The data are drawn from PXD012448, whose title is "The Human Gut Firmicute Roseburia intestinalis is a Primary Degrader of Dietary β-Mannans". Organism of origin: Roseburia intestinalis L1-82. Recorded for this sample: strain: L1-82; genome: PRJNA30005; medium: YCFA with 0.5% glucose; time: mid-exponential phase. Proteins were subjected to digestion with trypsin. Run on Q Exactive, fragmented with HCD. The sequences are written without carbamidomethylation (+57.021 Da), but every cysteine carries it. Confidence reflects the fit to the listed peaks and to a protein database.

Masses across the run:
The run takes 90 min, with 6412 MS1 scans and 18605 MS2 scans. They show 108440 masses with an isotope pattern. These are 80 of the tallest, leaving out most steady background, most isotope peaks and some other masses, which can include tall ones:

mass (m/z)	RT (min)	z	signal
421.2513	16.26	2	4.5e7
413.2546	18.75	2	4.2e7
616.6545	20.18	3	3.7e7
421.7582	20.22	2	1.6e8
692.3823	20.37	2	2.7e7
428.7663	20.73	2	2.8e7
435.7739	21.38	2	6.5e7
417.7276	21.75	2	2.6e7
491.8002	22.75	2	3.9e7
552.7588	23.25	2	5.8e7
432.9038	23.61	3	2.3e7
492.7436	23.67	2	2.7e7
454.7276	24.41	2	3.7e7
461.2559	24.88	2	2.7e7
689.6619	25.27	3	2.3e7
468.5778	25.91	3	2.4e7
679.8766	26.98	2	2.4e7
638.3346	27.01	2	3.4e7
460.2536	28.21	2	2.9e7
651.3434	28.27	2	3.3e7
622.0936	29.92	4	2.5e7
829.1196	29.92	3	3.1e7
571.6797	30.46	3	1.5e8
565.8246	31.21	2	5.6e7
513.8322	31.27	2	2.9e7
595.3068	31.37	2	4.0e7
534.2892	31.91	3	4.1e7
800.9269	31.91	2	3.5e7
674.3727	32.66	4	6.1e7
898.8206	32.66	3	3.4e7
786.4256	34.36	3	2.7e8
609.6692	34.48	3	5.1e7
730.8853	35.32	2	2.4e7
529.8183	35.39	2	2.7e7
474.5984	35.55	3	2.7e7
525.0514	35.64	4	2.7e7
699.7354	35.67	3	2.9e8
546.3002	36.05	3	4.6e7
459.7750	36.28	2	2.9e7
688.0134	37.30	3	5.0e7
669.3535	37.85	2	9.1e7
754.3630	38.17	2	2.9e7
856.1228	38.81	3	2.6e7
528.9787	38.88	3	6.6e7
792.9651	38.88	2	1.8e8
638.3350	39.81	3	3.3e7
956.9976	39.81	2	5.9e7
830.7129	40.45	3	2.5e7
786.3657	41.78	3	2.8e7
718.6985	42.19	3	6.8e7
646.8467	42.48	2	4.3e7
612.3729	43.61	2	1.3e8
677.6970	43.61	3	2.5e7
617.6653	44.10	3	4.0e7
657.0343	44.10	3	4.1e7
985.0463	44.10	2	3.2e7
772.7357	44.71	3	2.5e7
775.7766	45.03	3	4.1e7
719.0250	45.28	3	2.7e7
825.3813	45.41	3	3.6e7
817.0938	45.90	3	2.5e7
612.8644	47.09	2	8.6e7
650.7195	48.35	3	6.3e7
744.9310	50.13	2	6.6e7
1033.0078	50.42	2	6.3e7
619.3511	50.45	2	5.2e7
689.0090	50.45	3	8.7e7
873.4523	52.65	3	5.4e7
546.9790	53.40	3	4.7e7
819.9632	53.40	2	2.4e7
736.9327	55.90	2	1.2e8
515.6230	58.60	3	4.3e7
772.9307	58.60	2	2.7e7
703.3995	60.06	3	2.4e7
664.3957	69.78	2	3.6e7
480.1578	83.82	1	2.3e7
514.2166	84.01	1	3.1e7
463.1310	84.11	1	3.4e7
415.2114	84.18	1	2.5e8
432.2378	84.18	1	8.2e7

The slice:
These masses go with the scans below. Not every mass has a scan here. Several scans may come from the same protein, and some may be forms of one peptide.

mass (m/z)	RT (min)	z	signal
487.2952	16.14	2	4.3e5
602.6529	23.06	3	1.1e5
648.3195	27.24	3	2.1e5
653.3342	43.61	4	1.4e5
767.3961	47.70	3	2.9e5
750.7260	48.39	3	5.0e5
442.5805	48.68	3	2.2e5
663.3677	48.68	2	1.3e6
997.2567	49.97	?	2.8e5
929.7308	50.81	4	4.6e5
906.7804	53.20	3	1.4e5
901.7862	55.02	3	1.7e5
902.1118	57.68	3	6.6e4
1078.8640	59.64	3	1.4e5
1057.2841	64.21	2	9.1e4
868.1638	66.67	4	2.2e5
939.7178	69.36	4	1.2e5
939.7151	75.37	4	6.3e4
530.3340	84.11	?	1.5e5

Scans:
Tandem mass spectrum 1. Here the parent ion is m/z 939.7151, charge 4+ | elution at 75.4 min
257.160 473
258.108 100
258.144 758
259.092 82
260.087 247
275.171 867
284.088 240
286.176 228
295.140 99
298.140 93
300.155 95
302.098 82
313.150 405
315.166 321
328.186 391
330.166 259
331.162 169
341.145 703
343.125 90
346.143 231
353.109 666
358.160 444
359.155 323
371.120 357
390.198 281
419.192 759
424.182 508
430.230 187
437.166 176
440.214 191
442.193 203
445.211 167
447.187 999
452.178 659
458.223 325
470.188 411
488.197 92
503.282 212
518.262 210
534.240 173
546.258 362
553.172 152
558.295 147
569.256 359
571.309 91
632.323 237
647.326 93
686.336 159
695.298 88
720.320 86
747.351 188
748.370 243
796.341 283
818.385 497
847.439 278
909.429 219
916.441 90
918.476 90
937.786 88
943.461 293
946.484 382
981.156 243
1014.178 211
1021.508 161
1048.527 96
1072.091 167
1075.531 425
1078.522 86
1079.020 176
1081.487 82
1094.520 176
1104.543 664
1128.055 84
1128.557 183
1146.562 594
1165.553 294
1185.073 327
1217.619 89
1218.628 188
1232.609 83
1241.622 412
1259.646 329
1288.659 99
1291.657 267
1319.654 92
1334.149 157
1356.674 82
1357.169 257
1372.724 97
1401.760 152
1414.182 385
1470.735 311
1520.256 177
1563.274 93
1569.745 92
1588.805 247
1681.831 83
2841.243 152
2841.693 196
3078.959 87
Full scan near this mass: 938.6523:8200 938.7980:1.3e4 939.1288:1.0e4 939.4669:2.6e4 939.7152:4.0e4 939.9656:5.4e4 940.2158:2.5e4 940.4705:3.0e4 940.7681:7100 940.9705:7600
Candidate: DLEN(+0.98)GSVVIDMVLNVDHDTVSELLAEKADELDQK with an M+1 precursor (prob. 0.75) or DLENGSVVIDMVLNVDHDTVSELLAEKADELDQK with an M+2 precursor (prob. 0.10)
Deamidation and a 13C precursor both add about 1 Da.
From: G5 domain protein (vanW_1, C7G8J6)
Peak annotations for the leading candidate:
m/z 275.171: y2
m/z 390.198: y3
m/z 503.282: y4
m/z 632.323: y5
m/z 747.351: y6
m/z 818.385: y7
m/z 946.484: y8
m/z 1075.531: y9
m/z 1146.562: y10
m/z 1259.646: y11
m/z 1372.724: y12
m/z 1588.805: y14
m/z 1078.522: y19²⁺
m/z 1128.055: y20²⁺
m/z 1185.073: y21²⁺
m/z 1241.622: y22²⁺
m/z 1356.674: y24²⁺
m/z 1414.182: y25²⁺
m/z 1470.735: y26²⁺
m/z 1520.256: y27²⁺
m/z 358.160: b3
m/z 257.160: y2-H2O
m/z 258.144: y2-NH3
m/z 1128.557: y10-H2O
m/z 1232.609: y22-H2O²⁺
m/z 330.166: a3
m/z 260.087: int(N(+0.98)GS)
m/z 284.088: int(EN(+0.98)G-H2O)
m/z 286.176: int(SVV)
m/z 302.098: int(EN(+0.98)G)
m/z 315.166: int(KAD)
m/z 328.186: int(VID)
m/z 346.143: int(DMV)
m/z 359.155: int(N(+0.98)GSV)
m/z 1079.020: y19²⁺ 13C
m/z 1357.169: y24²⁺ 13C

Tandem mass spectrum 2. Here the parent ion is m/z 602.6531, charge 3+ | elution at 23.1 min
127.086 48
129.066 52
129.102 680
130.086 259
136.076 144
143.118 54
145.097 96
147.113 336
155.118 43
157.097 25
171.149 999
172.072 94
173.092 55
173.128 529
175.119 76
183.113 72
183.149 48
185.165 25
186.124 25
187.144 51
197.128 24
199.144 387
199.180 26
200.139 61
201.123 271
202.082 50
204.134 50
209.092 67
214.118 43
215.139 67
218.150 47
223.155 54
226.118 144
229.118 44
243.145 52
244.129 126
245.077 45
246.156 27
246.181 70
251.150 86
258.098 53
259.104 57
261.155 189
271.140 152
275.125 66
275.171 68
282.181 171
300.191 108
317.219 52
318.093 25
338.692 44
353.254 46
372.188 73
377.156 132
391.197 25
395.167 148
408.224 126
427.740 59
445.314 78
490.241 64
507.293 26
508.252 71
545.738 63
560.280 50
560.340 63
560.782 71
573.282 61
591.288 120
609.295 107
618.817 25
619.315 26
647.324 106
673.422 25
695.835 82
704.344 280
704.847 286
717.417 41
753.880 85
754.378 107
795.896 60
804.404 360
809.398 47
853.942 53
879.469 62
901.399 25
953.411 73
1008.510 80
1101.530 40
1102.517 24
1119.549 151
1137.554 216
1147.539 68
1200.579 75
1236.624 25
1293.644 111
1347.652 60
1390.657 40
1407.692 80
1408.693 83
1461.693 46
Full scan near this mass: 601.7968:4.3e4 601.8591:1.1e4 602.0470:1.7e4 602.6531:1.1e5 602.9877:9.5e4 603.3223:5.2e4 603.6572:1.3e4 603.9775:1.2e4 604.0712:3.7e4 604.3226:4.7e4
Candidate: VVTVNGVEESREVFNK (prob. 0.99)
From: G5 domain protein (vanW_1, C7G8J6)
Peak annotations:
m/z 147.113: y1
m/z 261.155: y2
m/z 408.224: y3
m/z 507.293: y4
m/z 879.469: y7
m/z 1008.510: y8
m/z 1137.554: y9
m/z 1236.624: y10
m/z 618.817: y10²⁺
m/z 1293.644: y11
m/z 647.324: y11²⁺
m/z 1407.692: y12
m/z 704.344: y12²⁺
m/z 753.880: y13²⁺
m/z 804.404: y14²⁺
m/z 853.942: y15²⁺
m/z 199.144: b2
m/z 300.191: b3
m/z 129.102: y1-H2O
m/z 130.086: y1-NH3
m/z 243.145: y2-H2O
m/z 244.129: y2-NH3
m/z 391.197: y3-NH3
m/z 619.315: y5-NH3
m/z 1119.549: y9-H2O
m/z 560.280: y9-H2O²⁺
m/z 1390.657: y12-NH3
m/z 695.835: y12-NH3²⁺
m/z 795.896: y14-NH3²⁺
m/z 282.181: b3-H2O
m/z 171.149: a2
m/z 157.097: int(GV)
m/z 172.072: int(NG)
m/z 173.128: int(VT-CO)
m/z 183.113: int(VT-H2O)
m/z 186.124: int(VN-CO)
m/z 201.123: int(VT)
m/z 214.118: int(VN)
m/z 229.118: int(VE)
m/z 271.140: int(VNG)
m/z 372.188: int(TVNG)
m/z 704.847: y12²⁺ 13C
m/z 754.378: y13²⁺ 13C
m/z 1408.693: y12 13C

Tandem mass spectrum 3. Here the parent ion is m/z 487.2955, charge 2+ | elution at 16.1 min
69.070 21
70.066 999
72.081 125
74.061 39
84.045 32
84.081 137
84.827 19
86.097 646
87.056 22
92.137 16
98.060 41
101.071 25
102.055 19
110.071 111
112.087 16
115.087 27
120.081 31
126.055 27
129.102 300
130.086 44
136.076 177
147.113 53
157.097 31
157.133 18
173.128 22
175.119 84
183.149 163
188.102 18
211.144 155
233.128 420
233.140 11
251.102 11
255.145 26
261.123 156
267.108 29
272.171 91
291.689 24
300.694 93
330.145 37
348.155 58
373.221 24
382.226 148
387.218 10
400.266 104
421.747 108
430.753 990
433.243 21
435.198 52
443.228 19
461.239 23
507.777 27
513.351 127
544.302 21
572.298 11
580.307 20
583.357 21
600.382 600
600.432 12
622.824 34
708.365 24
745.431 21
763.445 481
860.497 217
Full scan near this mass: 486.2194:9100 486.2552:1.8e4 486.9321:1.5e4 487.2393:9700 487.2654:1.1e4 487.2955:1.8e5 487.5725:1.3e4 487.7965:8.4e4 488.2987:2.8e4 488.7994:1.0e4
Candidate: IPYSIKPR (prob. 0.99)
From: UDP-glucose 4-epimerase (galE, C7GG02)
Peak annotations:
m/z 175.119: y1
m/z 272.171: y2
m/z 400.266: y3
m/z 513.351: y4
m/z 600.382: y5
m/z 300.694: y5²⁺
m/z 763.445: y6
m/z 382.226: y6²⁺
m/z 860.497: y7
m/z 430.753: y7²⁺
m/z 211.144: b2
m/z 461.239: b4
m/z 255.145: y2-NH3
m/z 583.357: y5-NH3
m/z 291.689: y5-H2O²⁺
m/z 745.431: y6-H2O
m/z 373.221: y6-H2O²⁺
m/z 421.747: y7-H2O²⁺
m/z 443.228: b4-H2O
m/z 183.149: a2
m/z 433.243: a4
m/z 233.128: int(PY-CO)
m/z 251.102: int(YS)
m/z 261.123: int(PY)
m/z 330.145: int(PYS-H2O)
m/z 348.155: int(PYS)
m/z 70.066: imm. P
m/z 84.081: imm. K-NH3
m/z 86.097: imm. L/I
m/z 112.087: imm. R-NH3
m/z 136.076: imm. Y

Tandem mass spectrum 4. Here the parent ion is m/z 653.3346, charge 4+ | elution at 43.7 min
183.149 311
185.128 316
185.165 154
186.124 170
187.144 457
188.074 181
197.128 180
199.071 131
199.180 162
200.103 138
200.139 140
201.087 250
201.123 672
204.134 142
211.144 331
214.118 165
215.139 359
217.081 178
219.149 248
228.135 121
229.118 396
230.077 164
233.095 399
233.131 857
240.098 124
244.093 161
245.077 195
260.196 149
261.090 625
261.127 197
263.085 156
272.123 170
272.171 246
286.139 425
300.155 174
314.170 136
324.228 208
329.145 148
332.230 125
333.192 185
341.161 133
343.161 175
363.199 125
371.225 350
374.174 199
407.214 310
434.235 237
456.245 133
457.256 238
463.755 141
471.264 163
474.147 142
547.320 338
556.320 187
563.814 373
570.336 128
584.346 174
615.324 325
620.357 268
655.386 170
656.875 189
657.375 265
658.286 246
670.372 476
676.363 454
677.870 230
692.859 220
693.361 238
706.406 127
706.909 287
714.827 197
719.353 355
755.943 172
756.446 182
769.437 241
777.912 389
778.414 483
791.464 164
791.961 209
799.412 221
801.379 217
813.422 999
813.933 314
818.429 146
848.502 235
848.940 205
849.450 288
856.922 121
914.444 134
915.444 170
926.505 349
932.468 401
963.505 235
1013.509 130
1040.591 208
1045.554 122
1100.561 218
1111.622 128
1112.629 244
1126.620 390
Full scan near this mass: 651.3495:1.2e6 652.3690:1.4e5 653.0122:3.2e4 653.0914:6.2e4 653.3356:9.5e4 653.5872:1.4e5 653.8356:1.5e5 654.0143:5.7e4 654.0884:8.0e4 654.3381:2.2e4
Candidate: no confident match
Seems to contain ions of: M(+15.99)IPIIAEQLNVNESEIK [z=3] - y2 260.196, b2 261.127, b4 471.264, b5 584.346, b6 655.386, y6 719.353, y7 818.429, y8 932.468, y9 1045.554

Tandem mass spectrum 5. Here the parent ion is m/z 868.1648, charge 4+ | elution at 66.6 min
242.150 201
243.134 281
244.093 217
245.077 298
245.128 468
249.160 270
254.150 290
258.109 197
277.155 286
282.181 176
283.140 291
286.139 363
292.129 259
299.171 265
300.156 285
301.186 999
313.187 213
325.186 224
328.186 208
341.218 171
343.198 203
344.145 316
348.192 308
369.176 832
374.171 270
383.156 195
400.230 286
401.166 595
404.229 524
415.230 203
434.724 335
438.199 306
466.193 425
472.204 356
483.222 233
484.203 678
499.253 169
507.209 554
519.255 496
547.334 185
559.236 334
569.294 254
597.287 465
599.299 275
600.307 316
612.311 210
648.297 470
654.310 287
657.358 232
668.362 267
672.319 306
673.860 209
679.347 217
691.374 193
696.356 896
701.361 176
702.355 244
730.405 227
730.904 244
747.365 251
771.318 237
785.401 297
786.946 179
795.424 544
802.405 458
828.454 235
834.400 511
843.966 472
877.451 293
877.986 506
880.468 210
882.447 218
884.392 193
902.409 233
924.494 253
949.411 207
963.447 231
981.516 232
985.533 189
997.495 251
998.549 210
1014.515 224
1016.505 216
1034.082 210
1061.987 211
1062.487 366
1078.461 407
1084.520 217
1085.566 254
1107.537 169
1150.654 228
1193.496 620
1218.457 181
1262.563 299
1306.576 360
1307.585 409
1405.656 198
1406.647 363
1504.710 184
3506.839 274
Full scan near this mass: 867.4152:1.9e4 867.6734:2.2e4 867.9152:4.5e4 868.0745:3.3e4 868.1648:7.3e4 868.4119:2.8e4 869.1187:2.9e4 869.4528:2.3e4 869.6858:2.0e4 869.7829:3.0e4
Candidate: unknown

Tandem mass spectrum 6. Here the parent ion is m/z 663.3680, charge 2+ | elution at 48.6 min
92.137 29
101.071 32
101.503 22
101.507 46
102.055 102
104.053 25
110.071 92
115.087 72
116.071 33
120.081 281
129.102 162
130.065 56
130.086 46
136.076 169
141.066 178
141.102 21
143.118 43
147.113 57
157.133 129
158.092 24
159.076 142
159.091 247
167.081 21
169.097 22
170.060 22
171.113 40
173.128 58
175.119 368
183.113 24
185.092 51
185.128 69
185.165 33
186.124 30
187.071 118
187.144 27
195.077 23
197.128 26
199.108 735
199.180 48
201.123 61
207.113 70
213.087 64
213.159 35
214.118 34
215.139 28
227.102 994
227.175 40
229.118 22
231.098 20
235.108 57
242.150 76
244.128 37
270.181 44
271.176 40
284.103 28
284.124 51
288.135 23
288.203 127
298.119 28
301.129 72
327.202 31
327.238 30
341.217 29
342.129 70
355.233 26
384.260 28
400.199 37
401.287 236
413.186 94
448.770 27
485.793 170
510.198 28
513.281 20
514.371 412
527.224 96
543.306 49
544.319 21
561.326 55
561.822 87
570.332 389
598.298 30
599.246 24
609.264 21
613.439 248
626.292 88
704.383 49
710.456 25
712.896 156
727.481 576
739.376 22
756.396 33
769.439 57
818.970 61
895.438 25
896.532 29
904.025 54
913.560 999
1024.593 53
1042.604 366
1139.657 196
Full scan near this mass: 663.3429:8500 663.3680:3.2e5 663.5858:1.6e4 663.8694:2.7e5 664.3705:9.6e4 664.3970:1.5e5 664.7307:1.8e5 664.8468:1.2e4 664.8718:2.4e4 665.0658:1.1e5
Candidate: ADPEWNVILLR (prob. 0.99)
From: UDP-glucose 4-epimerase (galE, C7GG02)
Peak annotations:
m/z 175.119: y1
m/z 288.203: y2
m/z 401.287: y3
m/z 514.371: y4
m/z 613.439: y5
m/z 727.481: y6
m/z 913.560: y7
m/z 1042.604: y8
m/z 1139.657: y9
m/z 570.332: y9²⁺
m/z 187.071: b2
m/z 284.124: b3
m/z 599.246: b5
m/z 158.092: y1-NH3
m/z 271.176: y2-NH3
m/z 384.260: y3-NH3
m/z 710.456: y6-NH3
m/z 896.532: y7-NH3
m/z 448.770: y7-NH3²⁺
m/z 1024.593: y8-H2O
m/z 561.326: y9-H2O²⁺
m/z 561.822: y9-NH3²⁺
m/z 159.076: a2
m/z 185.092: int(DP-CO)
m/z 185.165: int(VI-CO)
m/z 186.124: int(NV-CO)
m/z 199.108: int(PE-CO)
m/z 199.180: int(IL-CO)
m/z 213.087: int(DP)
m/z 213.159: int(VI)
m/z 214.118: int(NV)
m/z 227.102: int(PE)
m/z 227.175: int(IL)
m/z 301.129: int(WN)
m/z 327.202: int(NVI)
m/z 342.129: int(DPE)
m/z 400.199: int(WNV)
m/z 513.281: int(WNVI)
m/z 527.224: int(PEWN)
m/z 626.292: int(PEWNV)
m/z 739.376: int(PEWNVI)
m/z 102.055: imm. E
m/z 159.091: imm. W

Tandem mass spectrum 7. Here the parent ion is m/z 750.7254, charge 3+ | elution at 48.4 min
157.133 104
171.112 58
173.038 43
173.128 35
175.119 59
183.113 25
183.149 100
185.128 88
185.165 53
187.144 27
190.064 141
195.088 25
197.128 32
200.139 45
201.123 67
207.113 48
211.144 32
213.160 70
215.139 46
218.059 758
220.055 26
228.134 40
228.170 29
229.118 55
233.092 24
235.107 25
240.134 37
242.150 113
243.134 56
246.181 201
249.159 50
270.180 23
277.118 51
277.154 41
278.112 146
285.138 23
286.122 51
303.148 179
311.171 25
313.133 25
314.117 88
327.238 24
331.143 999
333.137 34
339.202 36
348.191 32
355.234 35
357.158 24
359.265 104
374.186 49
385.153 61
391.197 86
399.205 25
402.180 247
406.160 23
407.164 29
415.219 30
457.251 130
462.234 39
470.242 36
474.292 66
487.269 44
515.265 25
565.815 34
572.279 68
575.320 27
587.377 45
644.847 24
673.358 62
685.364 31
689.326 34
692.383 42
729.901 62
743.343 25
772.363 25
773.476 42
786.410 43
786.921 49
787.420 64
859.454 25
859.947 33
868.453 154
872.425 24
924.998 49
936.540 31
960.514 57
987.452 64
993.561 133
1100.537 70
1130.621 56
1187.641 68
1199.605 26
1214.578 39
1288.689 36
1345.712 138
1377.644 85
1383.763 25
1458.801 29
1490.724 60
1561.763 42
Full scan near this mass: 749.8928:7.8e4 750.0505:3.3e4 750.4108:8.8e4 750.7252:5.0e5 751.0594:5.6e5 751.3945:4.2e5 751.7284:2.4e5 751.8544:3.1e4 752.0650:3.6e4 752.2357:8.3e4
Candidate: CGLAIYNLGTGHGYSVLDIVK (prob. 0.99)
From: UDP-glucose 4-epimerase (galE, C7GG02)
Peak annotations:
m/z 246.181: y2
m/z 359.265: y3
m/z 474.292: y4
m/z 587.377: y5
m/z 773.476: y7
m/z 936.540: y8
m/z 993.561: y9
m/z 1130.621: y10
m/z 565.815: y10²⁺
m/z 1187.641: y11
m/z 1288.689: y12
m/z 644.847: y12²⁺
m/z 1345.712: y13
m/z 673.358: y13²⁺
m/z 1458.801: y14
m/z 729.901: y14²⁺
m/z 786.921: y15²⁺
m/z 868.453: y16²⁺
m/z 924.998: y17²⁺
m/z 960.514: y18²⁺
m/z 218.059: b2
m/z 331.143: b3
m/z 402.180: b4
m/z 515.265: b5
m/z 228.170: y2-H2O
m/z 859.454: y16-H2O²⁺
m/z 859.947: y16-NH3²⁺
m/z 313.133: b3-H2O
m/z 190.064: a2
m/z 303.148: a3
m/z 374.186: a4
m/z 487.269: a5
m/z 157.133: int(LA-CO)
m/z 171.112: int(GL)
m/z 185.128: int(LA)
m/z 185.165: int(VL-CO)
m/z 195.088: int(GH)
m/z 200.139: int(NL-CO)
m/z 201.123: int(LD-CO)
m/z 213.160: int(VL)
m/z 228.134: int(NL)
m/z 229.118: int(LD)
m/z 242.150: int(GLA)
m/z 249.159: int(IY-CO)
m/z 277.154: int(IY)
m/z 278.112: int(YN)
m/z 348.191: int(AIY)
m/z 355.234: int(GLAI)
m/z 391.197: int(IYN)
m/z 415.219: int(SVLD)
m/z 462.234: int(AIYN)
m/z 787.420: y15²⁺ 13C

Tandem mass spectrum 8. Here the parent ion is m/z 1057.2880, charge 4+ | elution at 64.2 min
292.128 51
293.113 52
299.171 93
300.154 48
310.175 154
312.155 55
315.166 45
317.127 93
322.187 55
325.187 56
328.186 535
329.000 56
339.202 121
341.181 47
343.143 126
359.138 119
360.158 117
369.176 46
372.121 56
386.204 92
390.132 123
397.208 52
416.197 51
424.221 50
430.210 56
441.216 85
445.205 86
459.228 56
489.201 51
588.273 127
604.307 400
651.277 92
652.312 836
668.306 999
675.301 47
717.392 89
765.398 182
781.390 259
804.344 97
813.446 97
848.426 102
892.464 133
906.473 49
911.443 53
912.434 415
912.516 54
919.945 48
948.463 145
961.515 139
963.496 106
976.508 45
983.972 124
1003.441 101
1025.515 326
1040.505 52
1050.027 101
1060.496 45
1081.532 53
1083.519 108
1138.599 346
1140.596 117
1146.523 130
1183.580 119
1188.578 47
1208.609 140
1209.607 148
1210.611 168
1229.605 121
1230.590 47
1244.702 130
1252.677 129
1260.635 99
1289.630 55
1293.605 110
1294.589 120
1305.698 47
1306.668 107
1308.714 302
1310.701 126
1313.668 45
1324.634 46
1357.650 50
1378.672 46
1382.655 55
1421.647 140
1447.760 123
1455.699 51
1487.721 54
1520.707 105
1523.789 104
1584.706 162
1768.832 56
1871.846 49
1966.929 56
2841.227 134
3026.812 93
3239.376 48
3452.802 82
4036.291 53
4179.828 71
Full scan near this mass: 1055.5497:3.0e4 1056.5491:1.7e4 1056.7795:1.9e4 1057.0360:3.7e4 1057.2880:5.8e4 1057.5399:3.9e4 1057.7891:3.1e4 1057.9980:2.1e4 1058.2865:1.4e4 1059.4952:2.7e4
Candidate: no confident match

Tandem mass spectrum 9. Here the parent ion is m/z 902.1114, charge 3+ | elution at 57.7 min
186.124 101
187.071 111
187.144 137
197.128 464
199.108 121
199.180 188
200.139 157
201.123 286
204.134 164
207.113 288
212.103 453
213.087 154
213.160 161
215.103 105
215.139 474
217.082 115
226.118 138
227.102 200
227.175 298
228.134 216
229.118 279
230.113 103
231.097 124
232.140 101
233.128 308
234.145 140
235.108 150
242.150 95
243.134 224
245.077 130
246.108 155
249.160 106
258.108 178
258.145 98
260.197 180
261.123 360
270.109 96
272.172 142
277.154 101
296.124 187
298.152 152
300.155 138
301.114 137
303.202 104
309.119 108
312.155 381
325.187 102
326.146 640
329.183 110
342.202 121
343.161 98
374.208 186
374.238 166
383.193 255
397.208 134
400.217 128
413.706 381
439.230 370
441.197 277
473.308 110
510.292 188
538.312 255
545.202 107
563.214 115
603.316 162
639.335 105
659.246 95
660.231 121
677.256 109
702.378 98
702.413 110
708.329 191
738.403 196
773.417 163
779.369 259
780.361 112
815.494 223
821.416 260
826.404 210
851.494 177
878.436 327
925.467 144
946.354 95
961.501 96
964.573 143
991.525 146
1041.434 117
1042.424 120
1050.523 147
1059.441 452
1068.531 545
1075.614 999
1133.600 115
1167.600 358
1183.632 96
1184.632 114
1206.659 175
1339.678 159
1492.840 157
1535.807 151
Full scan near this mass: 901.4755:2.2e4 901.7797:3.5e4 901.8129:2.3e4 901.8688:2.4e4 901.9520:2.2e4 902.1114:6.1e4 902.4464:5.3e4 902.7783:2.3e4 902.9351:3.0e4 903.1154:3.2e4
Candidate: SGTMGENPN(+0.98)GIPNNLMPYITQVAVGK with an M+1 precursor (prob. 0.90)
From: UDP-glucose 4-epimerase (galE, C7GG02)
Peak annotations:
m/z 204.134: y2
m/z 303.202: y3
m/z 374.238: y4
m/z 473.308: y5
m/z 702.413: y7
m/z 815.494: y8
m/z 1075.614: y10
m/z 538.312: y10²⁺
m/z 1206.659: y11
m/z 246.108: b3
m/z 563.214: b6
m/z 677.256: b7
m/z 946.354: b10
m/z 1059.441: b11
m/z 186.124: y2-H2O
m/z 545.202: b6-H2O
m/z 659.246: b7-H2O
m/z 660.231: b7-NH3
m/z 1041.434: b11-H2O

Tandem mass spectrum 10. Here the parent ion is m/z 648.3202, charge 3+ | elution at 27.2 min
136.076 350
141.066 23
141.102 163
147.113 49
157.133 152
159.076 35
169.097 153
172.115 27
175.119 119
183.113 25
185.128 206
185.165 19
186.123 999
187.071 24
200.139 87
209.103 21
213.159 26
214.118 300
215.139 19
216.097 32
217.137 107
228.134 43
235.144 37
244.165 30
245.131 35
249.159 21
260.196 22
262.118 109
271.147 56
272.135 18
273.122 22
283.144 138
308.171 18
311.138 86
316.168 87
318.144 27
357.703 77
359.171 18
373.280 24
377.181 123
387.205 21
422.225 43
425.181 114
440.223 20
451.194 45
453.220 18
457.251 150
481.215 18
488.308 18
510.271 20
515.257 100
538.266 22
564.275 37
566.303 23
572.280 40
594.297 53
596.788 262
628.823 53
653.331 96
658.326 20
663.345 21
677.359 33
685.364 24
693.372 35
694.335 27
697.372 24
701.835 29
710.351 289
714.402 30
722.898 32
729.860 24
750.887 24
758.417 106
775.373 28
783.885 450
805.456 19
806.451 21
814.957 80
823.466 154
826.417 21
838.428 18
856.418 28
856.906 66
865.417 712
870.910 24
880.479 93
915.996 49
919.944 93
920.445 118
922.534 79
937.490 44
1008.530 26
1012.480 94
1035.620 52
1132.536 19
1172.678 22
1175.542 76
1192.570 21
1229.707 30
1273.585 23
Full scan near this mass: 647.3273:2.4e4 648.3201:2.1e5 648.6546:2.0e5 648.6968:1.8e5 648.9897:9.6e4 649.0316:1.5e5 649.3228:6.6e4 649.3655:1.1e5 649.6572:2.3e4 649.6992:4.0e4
Candidate: NVYFNIYGEETRPANR (prob. 0.99)
From: G5 domain protein (vanW_1, C7G8J6)
Peak annotations:
m/z 175.119: y1
m/z 457.251: y4
m/z 714.402: y6
m/z 357.703: y6²⁺
m/z 422.225: y7²⁺
m/z 515.257: y9²⁺
m/z 1192.570: y10
m/z 596.788: y10²⁺
m/z 653.331: y11²⁺
m/z 710.351: y12²⁺
m/z 783.885: y13²⁺
m/z 865.417: y14²⁺
m/z 214.118: b2
m/z 377.181: b3
m/z 272.135: y2-NH3
m/z 440.223: y4-NH3
m/z 697.372: y6-NH3
m/z 826.417: y7-NH3
m/z 1012.480: y9-NH3
m/z 1175.542: y10-NH3
m/z 701.835: y12-NH3²⁺
m/z 775.373: y13-NH3²⁺
m/z 856.418: y14-H2O²⁺
m/z 856.906: y14-NH3²⁺
m/z 359.171: b3-H2O
m/z 186.123: a2
m/z 141.102: int(PA-CO)
m/z 159.076: int(GE-CO)
m/z 169.097: int(PA)
m/z 187.071: int(GE)
m/z 200.139: int(NI-CO)
m/z 228.134: int(NI)
m/z 262.118: int(FN)
m/z 283.144: int(YF-CO)
m/z 311.138: int(YF)
m/z 425.181: int(YFN)
m/z 538.266: int(YFNI)
m/z 136.076: imm. Y
Probably mixed in: IAMIASQGHIVPTHDLIK [z=3] - y1 147.113, b2 185.128, y2 260.196, b3 316.168, y3 373.280, y4 488.308, y7 823.466, y8 922.534, y9 1035.620, y10 1172.678

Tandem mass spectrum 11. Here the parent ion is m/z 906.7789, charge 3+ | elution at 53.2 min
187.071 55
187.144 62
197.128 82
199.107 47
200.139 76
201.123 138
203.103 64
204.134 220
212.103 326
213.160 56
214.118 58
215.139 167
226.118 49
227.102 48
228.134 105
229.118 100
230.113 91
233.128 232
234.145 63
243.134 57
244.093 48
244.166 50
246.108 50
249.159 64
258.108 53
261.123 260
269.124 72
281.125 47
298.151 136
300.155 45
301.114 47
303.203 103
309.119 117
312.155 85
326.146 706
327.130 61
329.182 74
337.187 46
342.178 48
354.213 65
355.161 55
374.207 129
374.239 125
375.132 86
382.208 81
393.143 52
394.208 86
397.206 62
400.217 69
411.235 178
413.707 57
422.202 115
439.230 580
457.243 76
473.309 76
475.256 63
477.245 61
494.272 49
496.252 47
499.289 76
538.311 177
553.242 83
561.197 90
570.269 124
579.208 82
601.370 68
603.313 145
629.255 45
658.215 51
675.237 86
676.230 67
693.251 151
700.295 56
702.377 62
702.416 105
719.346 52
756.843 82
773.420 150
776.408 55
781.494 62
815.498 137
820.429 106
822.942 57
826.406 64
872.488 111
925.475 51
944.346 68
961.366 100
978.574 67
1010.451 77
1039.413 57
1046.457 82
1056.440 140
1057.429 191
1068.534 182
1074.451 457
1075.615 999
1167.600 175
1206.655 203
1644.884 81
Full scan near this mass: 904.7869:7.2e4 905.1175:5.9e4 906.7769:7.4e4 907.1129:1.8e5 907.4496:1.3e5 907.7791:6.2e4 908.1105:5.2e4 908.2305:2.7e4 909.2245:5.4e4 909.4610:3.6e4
Candidate: SGTM(+15.99)GENPNGIPNNLMPYITQVAVGK (prob. 0.99)
From: UDP-glucose 4-epimerase (galE, C7GG02)
Peak annotations:
m/z 204.134: y2
m/z 303.203: y3
m/z 374.239: y4
m/z 473.309: y5
m/z 601.370: y6
m/z 702.416: y7
m/z 815.498: y8
m/z 1075.615: y10
m/z 538.311: y10²⁺
m/z 1206.655: y11
m/z 1644.884: y15
m/z 822.942: y15²⁺
m/z 246.108: b3
m/z 393.143: b4
m/z 579.208: b6
m/z 693.251: b7
m/z 961.366: b10
m/z 1074.451: b11
m/z 375.132: b4-H2O
m/z 561.197: b6-H2O
m/z 629.255: b7-CH4SO
m/z 675.237: b7-H2O
m/z 676.230: b7-NH3
m/z 944.346: b10-NH3
m/z 1010.451: b11-CH4SO
m/z 1056.440: b11-H2O
m/z 1057.429: b11-NH3
m/z 1046.457: a11
m/z 228.134: int(AVG)
m/z 269.124: int(PNG)
m/z 301.114: int(GEN)
m/z 326.146: int(NPN)
m/z 329.182: int(TQV)
m/z 342.178: int(NNL)
m/z 374.207: int(PYI)
m/z 382.208: int(PNGI)
m/z 400.217: int(TQVA)
m/z 439.230: int(IPNN)
m/z 475.256: int(PYIT)
m/z 570.269: int(PNNLM)
m/z 603.313: int(PYITQ)

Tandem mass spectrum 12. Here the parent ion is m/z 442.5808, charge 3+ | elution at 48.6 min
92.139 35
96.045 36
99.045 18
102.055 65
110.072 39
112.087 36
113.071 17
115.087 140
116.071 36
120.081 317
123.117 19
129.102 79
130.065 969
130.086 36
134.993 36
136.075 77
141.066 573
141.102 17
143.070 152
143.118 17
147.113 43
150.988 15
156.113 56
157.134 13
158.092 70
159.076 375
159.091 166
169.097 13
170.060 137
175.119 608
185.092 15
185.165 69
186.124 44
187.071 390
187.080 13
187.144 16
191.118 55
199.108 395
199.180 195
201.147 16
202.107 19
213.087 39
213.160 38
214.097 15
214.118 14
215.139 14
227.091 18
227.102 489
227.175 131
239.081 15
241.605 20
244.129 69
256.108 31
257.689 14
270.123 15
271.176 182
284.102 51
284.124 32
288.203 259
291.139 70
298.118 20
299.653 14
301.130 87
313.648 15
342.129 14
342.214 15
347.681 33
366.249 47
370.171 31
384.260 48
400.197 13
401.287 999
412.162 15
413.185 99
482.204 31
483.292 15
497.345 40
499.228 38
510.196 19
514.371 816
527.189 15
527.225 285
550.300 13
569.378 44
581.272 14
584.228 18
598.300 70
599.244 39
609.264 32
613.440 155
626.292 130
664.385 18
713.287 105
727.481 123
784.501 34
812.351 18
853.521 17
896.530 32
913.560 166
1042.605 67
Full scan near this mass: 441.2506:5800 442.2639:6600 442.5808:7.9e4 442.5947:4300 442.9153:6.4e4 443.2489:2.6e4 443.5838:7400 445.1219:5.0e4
The same neutral mass as scan 6, in a different charge state and at about the same time. Shared peaks include scan 6's y1, y2, y3, y4, y5, y6, y7 and y8.
Candidate: ADPEWNVILLR (prob. 0.99)
From: UDP-glucose 4-epimerase (galE, C7GG02)
Peak annotations:
m/z 175.119: y1
m/z 288.203: y2
m/z 401.287: y3
m/z 201.147: y3²⁺
m/z 514.371: y4
m/z 257.689: y4²⁺
m/z 613.440: y5
m/z 727.481: y6
m/z 913.560: y7
m/z 1042.605: y8
m/z 187.071: b2
m/z 284.124: b3
m/z 599.244: b5
m/z 713.287: b6
m/z 812.351: b7
m/z 158.092: y1-NH3
m/z 271.176: y2-NH3
m/z 384.260: y3-NH3
m/z 497.345: y4-NH3
m/z 896.530: y7-NH3
m/z 159.076: a2
m/z 185.092: int(DP-CO)
m/z 185.165: int(VI-CO)
m/z 186.124: int(NV-CO)
m/z 199.108: int(PE-CO)
m/z 199.180: int(IL-CO)
m/z 213.087: int(DP)
m/z 213.160: int(VI)
m/z 214.118: int(NV)
m/z 227.102: int(PE)
m/z 227.175: int(IL)
m/z 301.130: int(WN)
m/z 342.129: int(DPE)
m/z 400.197: int(WNV)
m/z 527.225: int(PEWN)
m/z 626.292: int(PEWNV)
m/z 102.055: imm. E
m/z 112.087: imm. R-NH3
m/z 159.091: imm. W

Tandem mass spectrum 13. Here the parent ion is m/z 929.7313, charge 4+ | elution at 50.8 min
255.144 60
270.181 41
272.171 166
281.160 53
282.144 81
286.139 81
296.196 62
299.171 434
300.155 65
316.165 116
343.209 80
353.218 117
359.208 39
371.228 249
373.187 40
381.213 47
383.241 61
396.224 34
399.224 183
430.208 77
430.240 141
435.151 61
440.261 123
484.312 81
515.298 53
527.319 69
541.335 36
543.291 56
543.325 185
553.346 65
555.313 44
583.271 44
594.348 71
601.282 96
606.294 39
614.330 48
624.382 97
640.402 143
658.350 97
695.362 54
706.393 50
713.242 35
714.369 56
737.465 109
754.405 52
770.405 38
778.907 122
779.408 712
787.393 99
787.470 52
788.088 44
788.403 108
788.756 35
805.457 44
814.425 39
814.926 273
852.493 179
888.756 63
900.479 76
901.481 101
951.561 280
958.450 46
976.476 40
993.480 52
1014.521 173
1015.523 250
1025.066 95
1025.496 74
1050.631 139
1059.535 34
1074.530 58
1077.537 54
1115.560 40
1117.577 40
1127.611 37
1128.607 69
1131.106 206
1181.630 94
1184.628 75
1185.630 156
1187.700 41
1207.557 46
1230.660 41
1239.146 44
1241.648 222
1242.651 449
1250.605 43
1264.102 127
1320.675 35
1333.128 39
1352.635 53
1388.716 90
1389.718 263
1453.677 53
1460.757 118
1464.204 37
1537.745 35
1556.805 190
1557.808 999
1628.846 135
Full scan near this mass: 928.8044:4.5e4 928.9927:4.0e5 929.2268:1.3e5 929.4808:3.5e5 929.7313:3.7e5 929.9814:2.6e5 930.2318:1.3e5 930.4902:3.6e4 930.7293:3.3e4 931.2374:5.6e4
Candidate: LKELGVFGDDYDTPDGTGVRDYIHVVDLALGHVK with an M+2 precursor (prob. 0.99)
From: UDP-glucose 4-epimerase (galE, C7GG02)
Peak annotations:
m/z 383.241: y3
m/z 440.261: y4
m/z 553.346: y5
m/z 624.382: y6
m/z 737.465: y7
m/z 852.493: y8
m/z 951.561: y9
m/z 1050.631: y10
m/z 594.348: y11²⁺
m/z 1025.066: y19²⁺
m/z 1131.106: y21²⁺
m/z 754.405: y21³⁺
m/z 1181.630: y22²⁺
m/z 788.088: y22³⁺
m/z 1239.146: y23²⁺
m/z 1320.675: y24²⁺
m/z 1464.204: y27²⁺
m/z 976.476: y27³⁺
m/z 1537.745: y28²⁺
m/z 1025.496: y28³⁺
m/z 1077.537: y30³⁺
m/z 371.228: b3
m/z 484.312: b4
m/z 541.335: b5
m/z 640.402: b6
m/z 787.470: b7
m/z 1352.635: b12
m/z 1453.677: b13
m/z 1207.557: b22²⁺
m/z 1264.102: b23²⁺
m/z 888.756: b24³⁺
m/z 353.218: b3-H2O
m/z 270.181: int(LGV)
m/z 282.144: int(ELG-H2O)
m/z 300.155: int(ELG)
m/z 399.224: int(ELGV)
m/z 435.151: int(FGDD)

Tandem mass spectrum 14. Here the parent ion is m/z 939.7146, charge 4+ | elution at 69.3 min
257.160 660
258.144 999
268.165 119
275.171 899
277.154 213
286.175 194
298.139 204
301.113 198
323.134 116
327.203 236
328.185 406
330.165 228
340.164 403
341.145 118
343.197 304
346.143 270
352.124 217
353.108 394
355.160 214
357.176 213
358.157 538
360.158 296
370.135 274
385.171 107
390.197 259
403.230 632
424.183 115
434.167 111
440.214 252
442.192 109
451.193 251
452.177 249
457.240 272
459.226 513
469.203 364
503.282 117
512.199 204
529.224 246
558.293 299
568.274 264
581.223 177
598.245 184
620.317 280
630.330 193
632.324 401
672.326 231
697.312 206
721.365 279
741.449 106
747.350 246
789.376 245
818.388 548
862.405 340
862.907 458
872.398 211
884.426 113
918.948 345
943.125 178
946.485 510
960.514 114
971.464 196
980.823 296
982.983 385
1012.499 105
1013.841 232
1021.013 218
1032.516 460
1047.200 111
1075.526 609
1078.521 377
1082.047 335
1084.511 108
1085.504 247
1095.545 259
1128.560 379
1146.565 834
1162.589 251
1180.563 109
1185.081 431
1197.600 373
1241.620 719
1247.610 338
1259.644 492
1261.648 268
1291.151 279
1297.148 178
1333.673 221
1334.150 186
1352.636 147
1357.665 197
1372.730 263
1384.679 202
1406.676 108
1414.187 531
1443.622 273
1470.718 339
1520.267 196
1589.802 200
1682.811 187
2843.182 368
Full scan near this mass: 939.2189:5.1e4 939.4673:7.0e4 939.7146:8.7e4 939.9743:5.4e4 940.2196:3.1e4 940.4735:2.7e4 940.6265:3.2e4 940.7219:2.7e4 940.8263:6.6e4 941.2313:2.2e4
Candidate: DLENGSVVIDMVLNVDHDTVSELLAEKADELDQK with an M+2 precursor (prob. 0.99)
From: G5 domain protein (vanW_1, C7G8J6)
Peak annotations:
m/z 275.171: y2
m/z 390.197: y3
m/z 503.282: y4
m/z 632.324: y5
m/z 747.350: y6
m/z 818.388: y7
m/z 946.485: y8
m/z 1075.526: y9
m/z 1146.565: y10
m/z 1259.644: y11
m/z 630.330: y11²⁺
m/z 1372.730: y12
m/z 1021.013: y18²⁺
m/z 1078.521: y19²⁺
m/z 1185.081: y21²⁺
m/z 1241.620: y22²⁺
m/z 1291.151: y23²⁺
m/z 1414.187: y25²⁺
m/z 943.125: y25³⁺
m/z 1470.718: y26²⁺
m/z 980.823: y26³⁺
m/z 1520.267: y27²⁺
m/z 1013.841: y27³⁺
m/z 358.157: b3
m/z 529.224: b5
m/z 1084.511: b30³⁺
m/z 1682.811: b31²⁺
m/z 257.160: y2-H2O
m/z 258.144: y2-NH3
m/z 1128.560: y10-H2O
m/z 1012.499: y18-NH3²⁺
m/z 512.199: b5-NH3
m/z 598.245: b6-H2O
m/z 697.312: b7-H2O
m/z 330.165: a3
m/z 268.165: int(SVV-H2O)
m/z 286.175: int(SVV)
m/z 301.113: int(ENG)
m/z 327.203: int(VLN)
m/z 328.185: int(VID)
m/z 343.197: int(GSVV)
m/z 346.143: int(DMV)
m/z 357.176: int(LEN)
m/z 360.158: int(IDM)
m/z 459.226: int(VIDM)

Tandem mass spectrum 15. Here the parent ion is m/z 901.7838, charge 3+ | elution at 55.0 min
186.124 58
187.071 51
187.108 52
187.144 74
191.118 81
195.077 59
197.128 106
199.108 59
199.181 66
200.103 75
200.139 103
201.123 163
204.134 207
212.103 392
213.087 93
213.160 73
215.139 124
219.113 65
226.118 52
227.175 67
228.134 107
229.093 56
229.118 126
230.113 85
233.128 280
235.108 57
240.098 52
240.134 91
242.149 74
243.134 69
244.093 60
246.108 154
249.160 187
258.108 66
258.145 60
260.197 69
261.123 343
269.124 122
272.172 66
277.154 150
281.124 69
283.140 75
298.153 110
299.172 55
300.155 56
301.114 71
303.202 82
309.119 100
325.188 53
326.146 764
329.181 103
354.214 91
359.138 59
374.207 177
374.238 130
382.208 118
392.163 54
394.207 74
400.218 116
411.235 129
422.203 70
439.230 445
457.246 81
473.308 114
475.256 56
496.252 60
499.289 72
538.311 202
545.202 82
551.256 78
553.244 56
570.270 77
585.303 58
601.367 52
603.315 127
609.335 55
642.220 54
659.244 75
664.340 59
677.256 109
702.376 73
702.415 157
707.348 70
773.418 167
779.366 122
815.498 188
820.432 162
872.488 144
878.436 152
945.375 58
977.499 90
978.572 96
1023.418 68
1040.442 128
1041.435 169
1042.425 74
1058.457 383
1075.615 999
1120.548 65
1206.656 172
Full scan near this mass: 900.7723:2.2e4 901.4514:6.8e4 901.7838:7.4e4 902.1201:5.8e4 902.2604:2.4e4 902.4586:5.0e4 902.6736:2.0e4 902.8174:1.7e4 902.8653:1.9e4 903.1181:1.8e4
Candidate: SGTMGENPNGIPNNLMPYITQVAVGK with an M+1 precursor (prob. 0.90) or SGTMGENPNGIPNN(+0.98)LMPYITQVAVGK (prob. 0.05)
Deamidation and a 13C precursor both add about 1 Da.
From: UDP-glucose 4-epimerase (galE, C7GG02)
Peak annotations for the leading candidate:
m/z 204.134: y2
m/z 303.202: y3
m/z 374.238: y4
m/z 473.308: y5
m/z 601.367: y6
m/z 702.415: y7
m/z 815.498: y8
m/z 1075.615: y10
m/z 538.311: y10²⁺
m/z 1206.656: y11
m/z 246.108: b3
m/z 677.256: b7
m/z 945.375: b10
m/z 1058.457: b11
m/z 186.124: y2-H2O
m/z 187.108: y2-NH3
m/z 359.138: b4-H2O
m/z 545.202: b6-H2O
m/z 659.244: b7-H2O
m/z 1040.442: b11-H2O
m/z 1041.435: b11-NH3
m/z 228.134: int(AVG)
m/z 269.124: int(PNG)
m/z 299.172: int(QVA)
m/z 301.114: int(GEN)
m/z 325.188: int(IPN)
m/z 326.146: int(NPN)
m/z 329.181: int(TQV)
m/z 374.207: int(PYI)
m/z 382.208: int(PNGI)
m/z 392.163: int(MPY)
m/z 400.218: int(TQVA)
m/z 439.230: int(IPNN)
m/z 475.256: int(PYIT)
m/z 570.270: int(PNNLM)
m/z 603.315: int(PYITQ)

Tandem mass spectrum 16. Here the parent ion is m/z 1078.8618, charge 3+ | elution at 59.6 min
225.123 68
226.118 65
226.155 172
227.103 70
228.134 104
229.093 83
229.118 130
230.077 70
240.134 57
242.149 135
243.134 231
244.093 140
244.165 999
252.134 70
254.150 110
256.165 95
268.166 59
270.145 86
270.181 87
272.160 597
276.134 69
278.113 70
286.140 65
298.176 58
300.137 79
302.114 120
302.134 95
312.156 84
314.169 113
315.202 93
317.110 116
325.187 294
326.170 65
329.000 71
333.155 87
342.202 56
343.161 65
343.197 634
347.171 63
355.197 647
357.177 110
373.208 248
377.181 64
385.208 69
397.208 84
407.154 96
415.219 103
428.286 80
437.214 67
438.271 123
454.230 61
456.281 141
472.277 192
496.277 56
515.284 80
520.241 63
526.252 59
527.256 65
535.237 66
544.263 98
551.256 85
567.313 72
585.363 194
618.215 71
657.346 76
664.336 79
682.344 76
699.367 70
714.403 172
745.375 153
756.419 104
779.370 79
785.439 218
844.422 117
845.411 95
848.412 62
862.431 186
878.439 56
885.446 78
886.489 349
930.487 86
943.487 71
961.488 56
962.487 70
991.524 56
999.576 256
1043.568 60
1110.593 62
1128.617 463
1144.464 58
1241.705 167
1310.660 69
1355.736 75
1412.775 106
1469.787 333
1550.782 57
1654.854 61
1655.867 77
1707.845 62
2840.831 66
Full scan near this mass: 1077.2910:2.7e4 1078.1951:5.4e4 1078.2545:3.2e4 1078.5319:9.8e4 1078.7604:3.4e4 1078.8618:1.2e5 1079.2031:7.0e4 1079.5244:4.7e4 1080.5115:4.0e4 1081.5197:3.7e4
Candidate: SIAAIENYVSNDWDGQGGNIELTAEIVEPK with an M+2 precursor (prob. 0.70) or SIAAIENYVSN(+0.98)DWDGQGGNIELTAEIVEPK with an M+1 precursor (prob. 0.25)
Deamidation and a 13C precursor both add about 1 Da.
From: G5 domain protein (vanW_1, C7G8J6)
Peak annotations for the leading candidate:
m/z 244.165: y2
m/z 373.208: y3
m/z 472.277: y4
m/z 585.363: y5
m/z 714.403: y6
m/z 785.439: y7
m/z 886.489: y8
m/z 999.576: y9
m/z 1128.617: y10
m/z 1241.705: y11
m/z 1355.736: y12
m/z 1412.775: y13
m/z 1469.787: y14
m/z 1654.854: y16
m/z 885.446: y17²⁺
m/z 272.160: b3
m/z 343.197: b4
m/z 456.281: b5
m/z 699.367: b7
m/z 862.431: b8
m/z 961.488: b9
m/z 226.155: y2-H2O
m/z 355.197: y3-H2O
m/z 1110.593: y10-H2O
m/z 254.150: b3-H2O
m/z 325.187: b4-H2O
m/z 438.271: b5-H2O
m/z 567.313: b6-H2O
m/z 682.344: b7-NH3
m/z 844.422: b8-H2O
m/z 845.411: b8-NH3
m/z 943.487: b9-H2O
m/z 315.202: a4
m/z 428.286: a5
m/z 225.123: int(IE-H2O)
m/z 227.103: int(EP)
m/z 228.134: int(NI)
m/z 229.093: int(GGN)
m/z 229.118: int(VE)
m/z 230.077: int(ND)
m/z 243.134: int(IE)
m/z 244.093: int(EN)
m/z 256.165: int(IAA)
m/z 278.113: int(NY)
m/z 302.114: int(DW)
m/z 302.134: int(TAE)
m/z 314.169: int(AIE)
m/z 317.110: int(SND)
m/z 326.170: int(VEP)
m/z 342.202: int(EIV)
m/z 357.177: int(IEN)
m/z 377.181: int(NYV)
m/z 385.208: int(AAIE)
m/z 407.154: int(ENY)
m/z 415.219: int(ELTA)
m/z 520.241: int(IENY)
m/z 962.487: b9 13C
m/z 1655.867: y16 13C

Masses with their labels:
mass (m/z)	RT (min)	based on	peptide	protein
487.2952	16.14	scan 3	IPYSIKPR	galE
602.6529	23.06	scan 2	VVTVNGVEESREVFNK	G5 domain protein (C7G8J6)
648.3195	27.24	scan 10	NVYFNIYGEETRPANR	G5 domain protein (C7G8J6)
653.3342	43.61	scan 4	unknown	-
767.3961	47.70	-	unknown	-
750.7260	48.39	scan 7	CGLAIYNLGTGHGYSVLDIVK	galE
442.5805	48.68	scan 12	ADPEWNVILLR	galE
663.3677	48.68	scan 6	ADPEWNVILLR	galE
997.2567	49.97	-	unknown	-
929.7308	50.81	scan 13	LKELGVFGDDYDTPDGTGVRDYIHVVDLALGHVK with an M+2 precursor	galE
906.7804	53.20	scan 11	SGTM(+15.99)GENPNGIPNNLMPYITQVAVGK	galE
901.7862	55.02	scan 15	SGTMGENPNGIPNNLMPYITQVAVGK with an M+1 precursor	galE
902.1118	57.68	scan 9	SGTMGENPN(+0.98)GIPNNLMPYITQVAVGK with an M+1 precursor	galE
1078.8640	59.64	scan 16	SIAAIENYVSNDWDGQGGNIELTAEIVEPK with an M+2 precursor (uncertain)	G5 domain protein (C7G8J6)
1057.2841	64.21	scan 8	unknown	-
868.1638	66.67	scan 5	unknown	-
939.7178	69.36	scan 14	DLENGSVVIDMVLNVDHDTVSELLAEKADELDQK with an M+2 precursor	G5 domain protein (C7G8J6)
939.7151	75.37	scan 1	DLEN(+0.98)GSVVIDMVLNVDHDTVSELLAEKADELDQK with an M+1 precursor (uncertain)	G5 domain protein (C7G8J6)
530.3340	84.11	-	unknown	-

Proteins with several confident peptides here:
- Scans 1, 2, 10, 14 and 16: 4 peptides of G5 domain protein (vanW_1, C7G8J6). These scans cover residues 116-149, 178-207, 356-371 and 416-431 of its 514 residues.
- Scans 3, 6, 7, 9, 11, 12, 13 and 15: 5 peptides of UDP-glucose 4-epimerase (galE, C7GG02). These scans cover residues 181-191, 201-260, 269-289 and 299-306 of its 353 residues.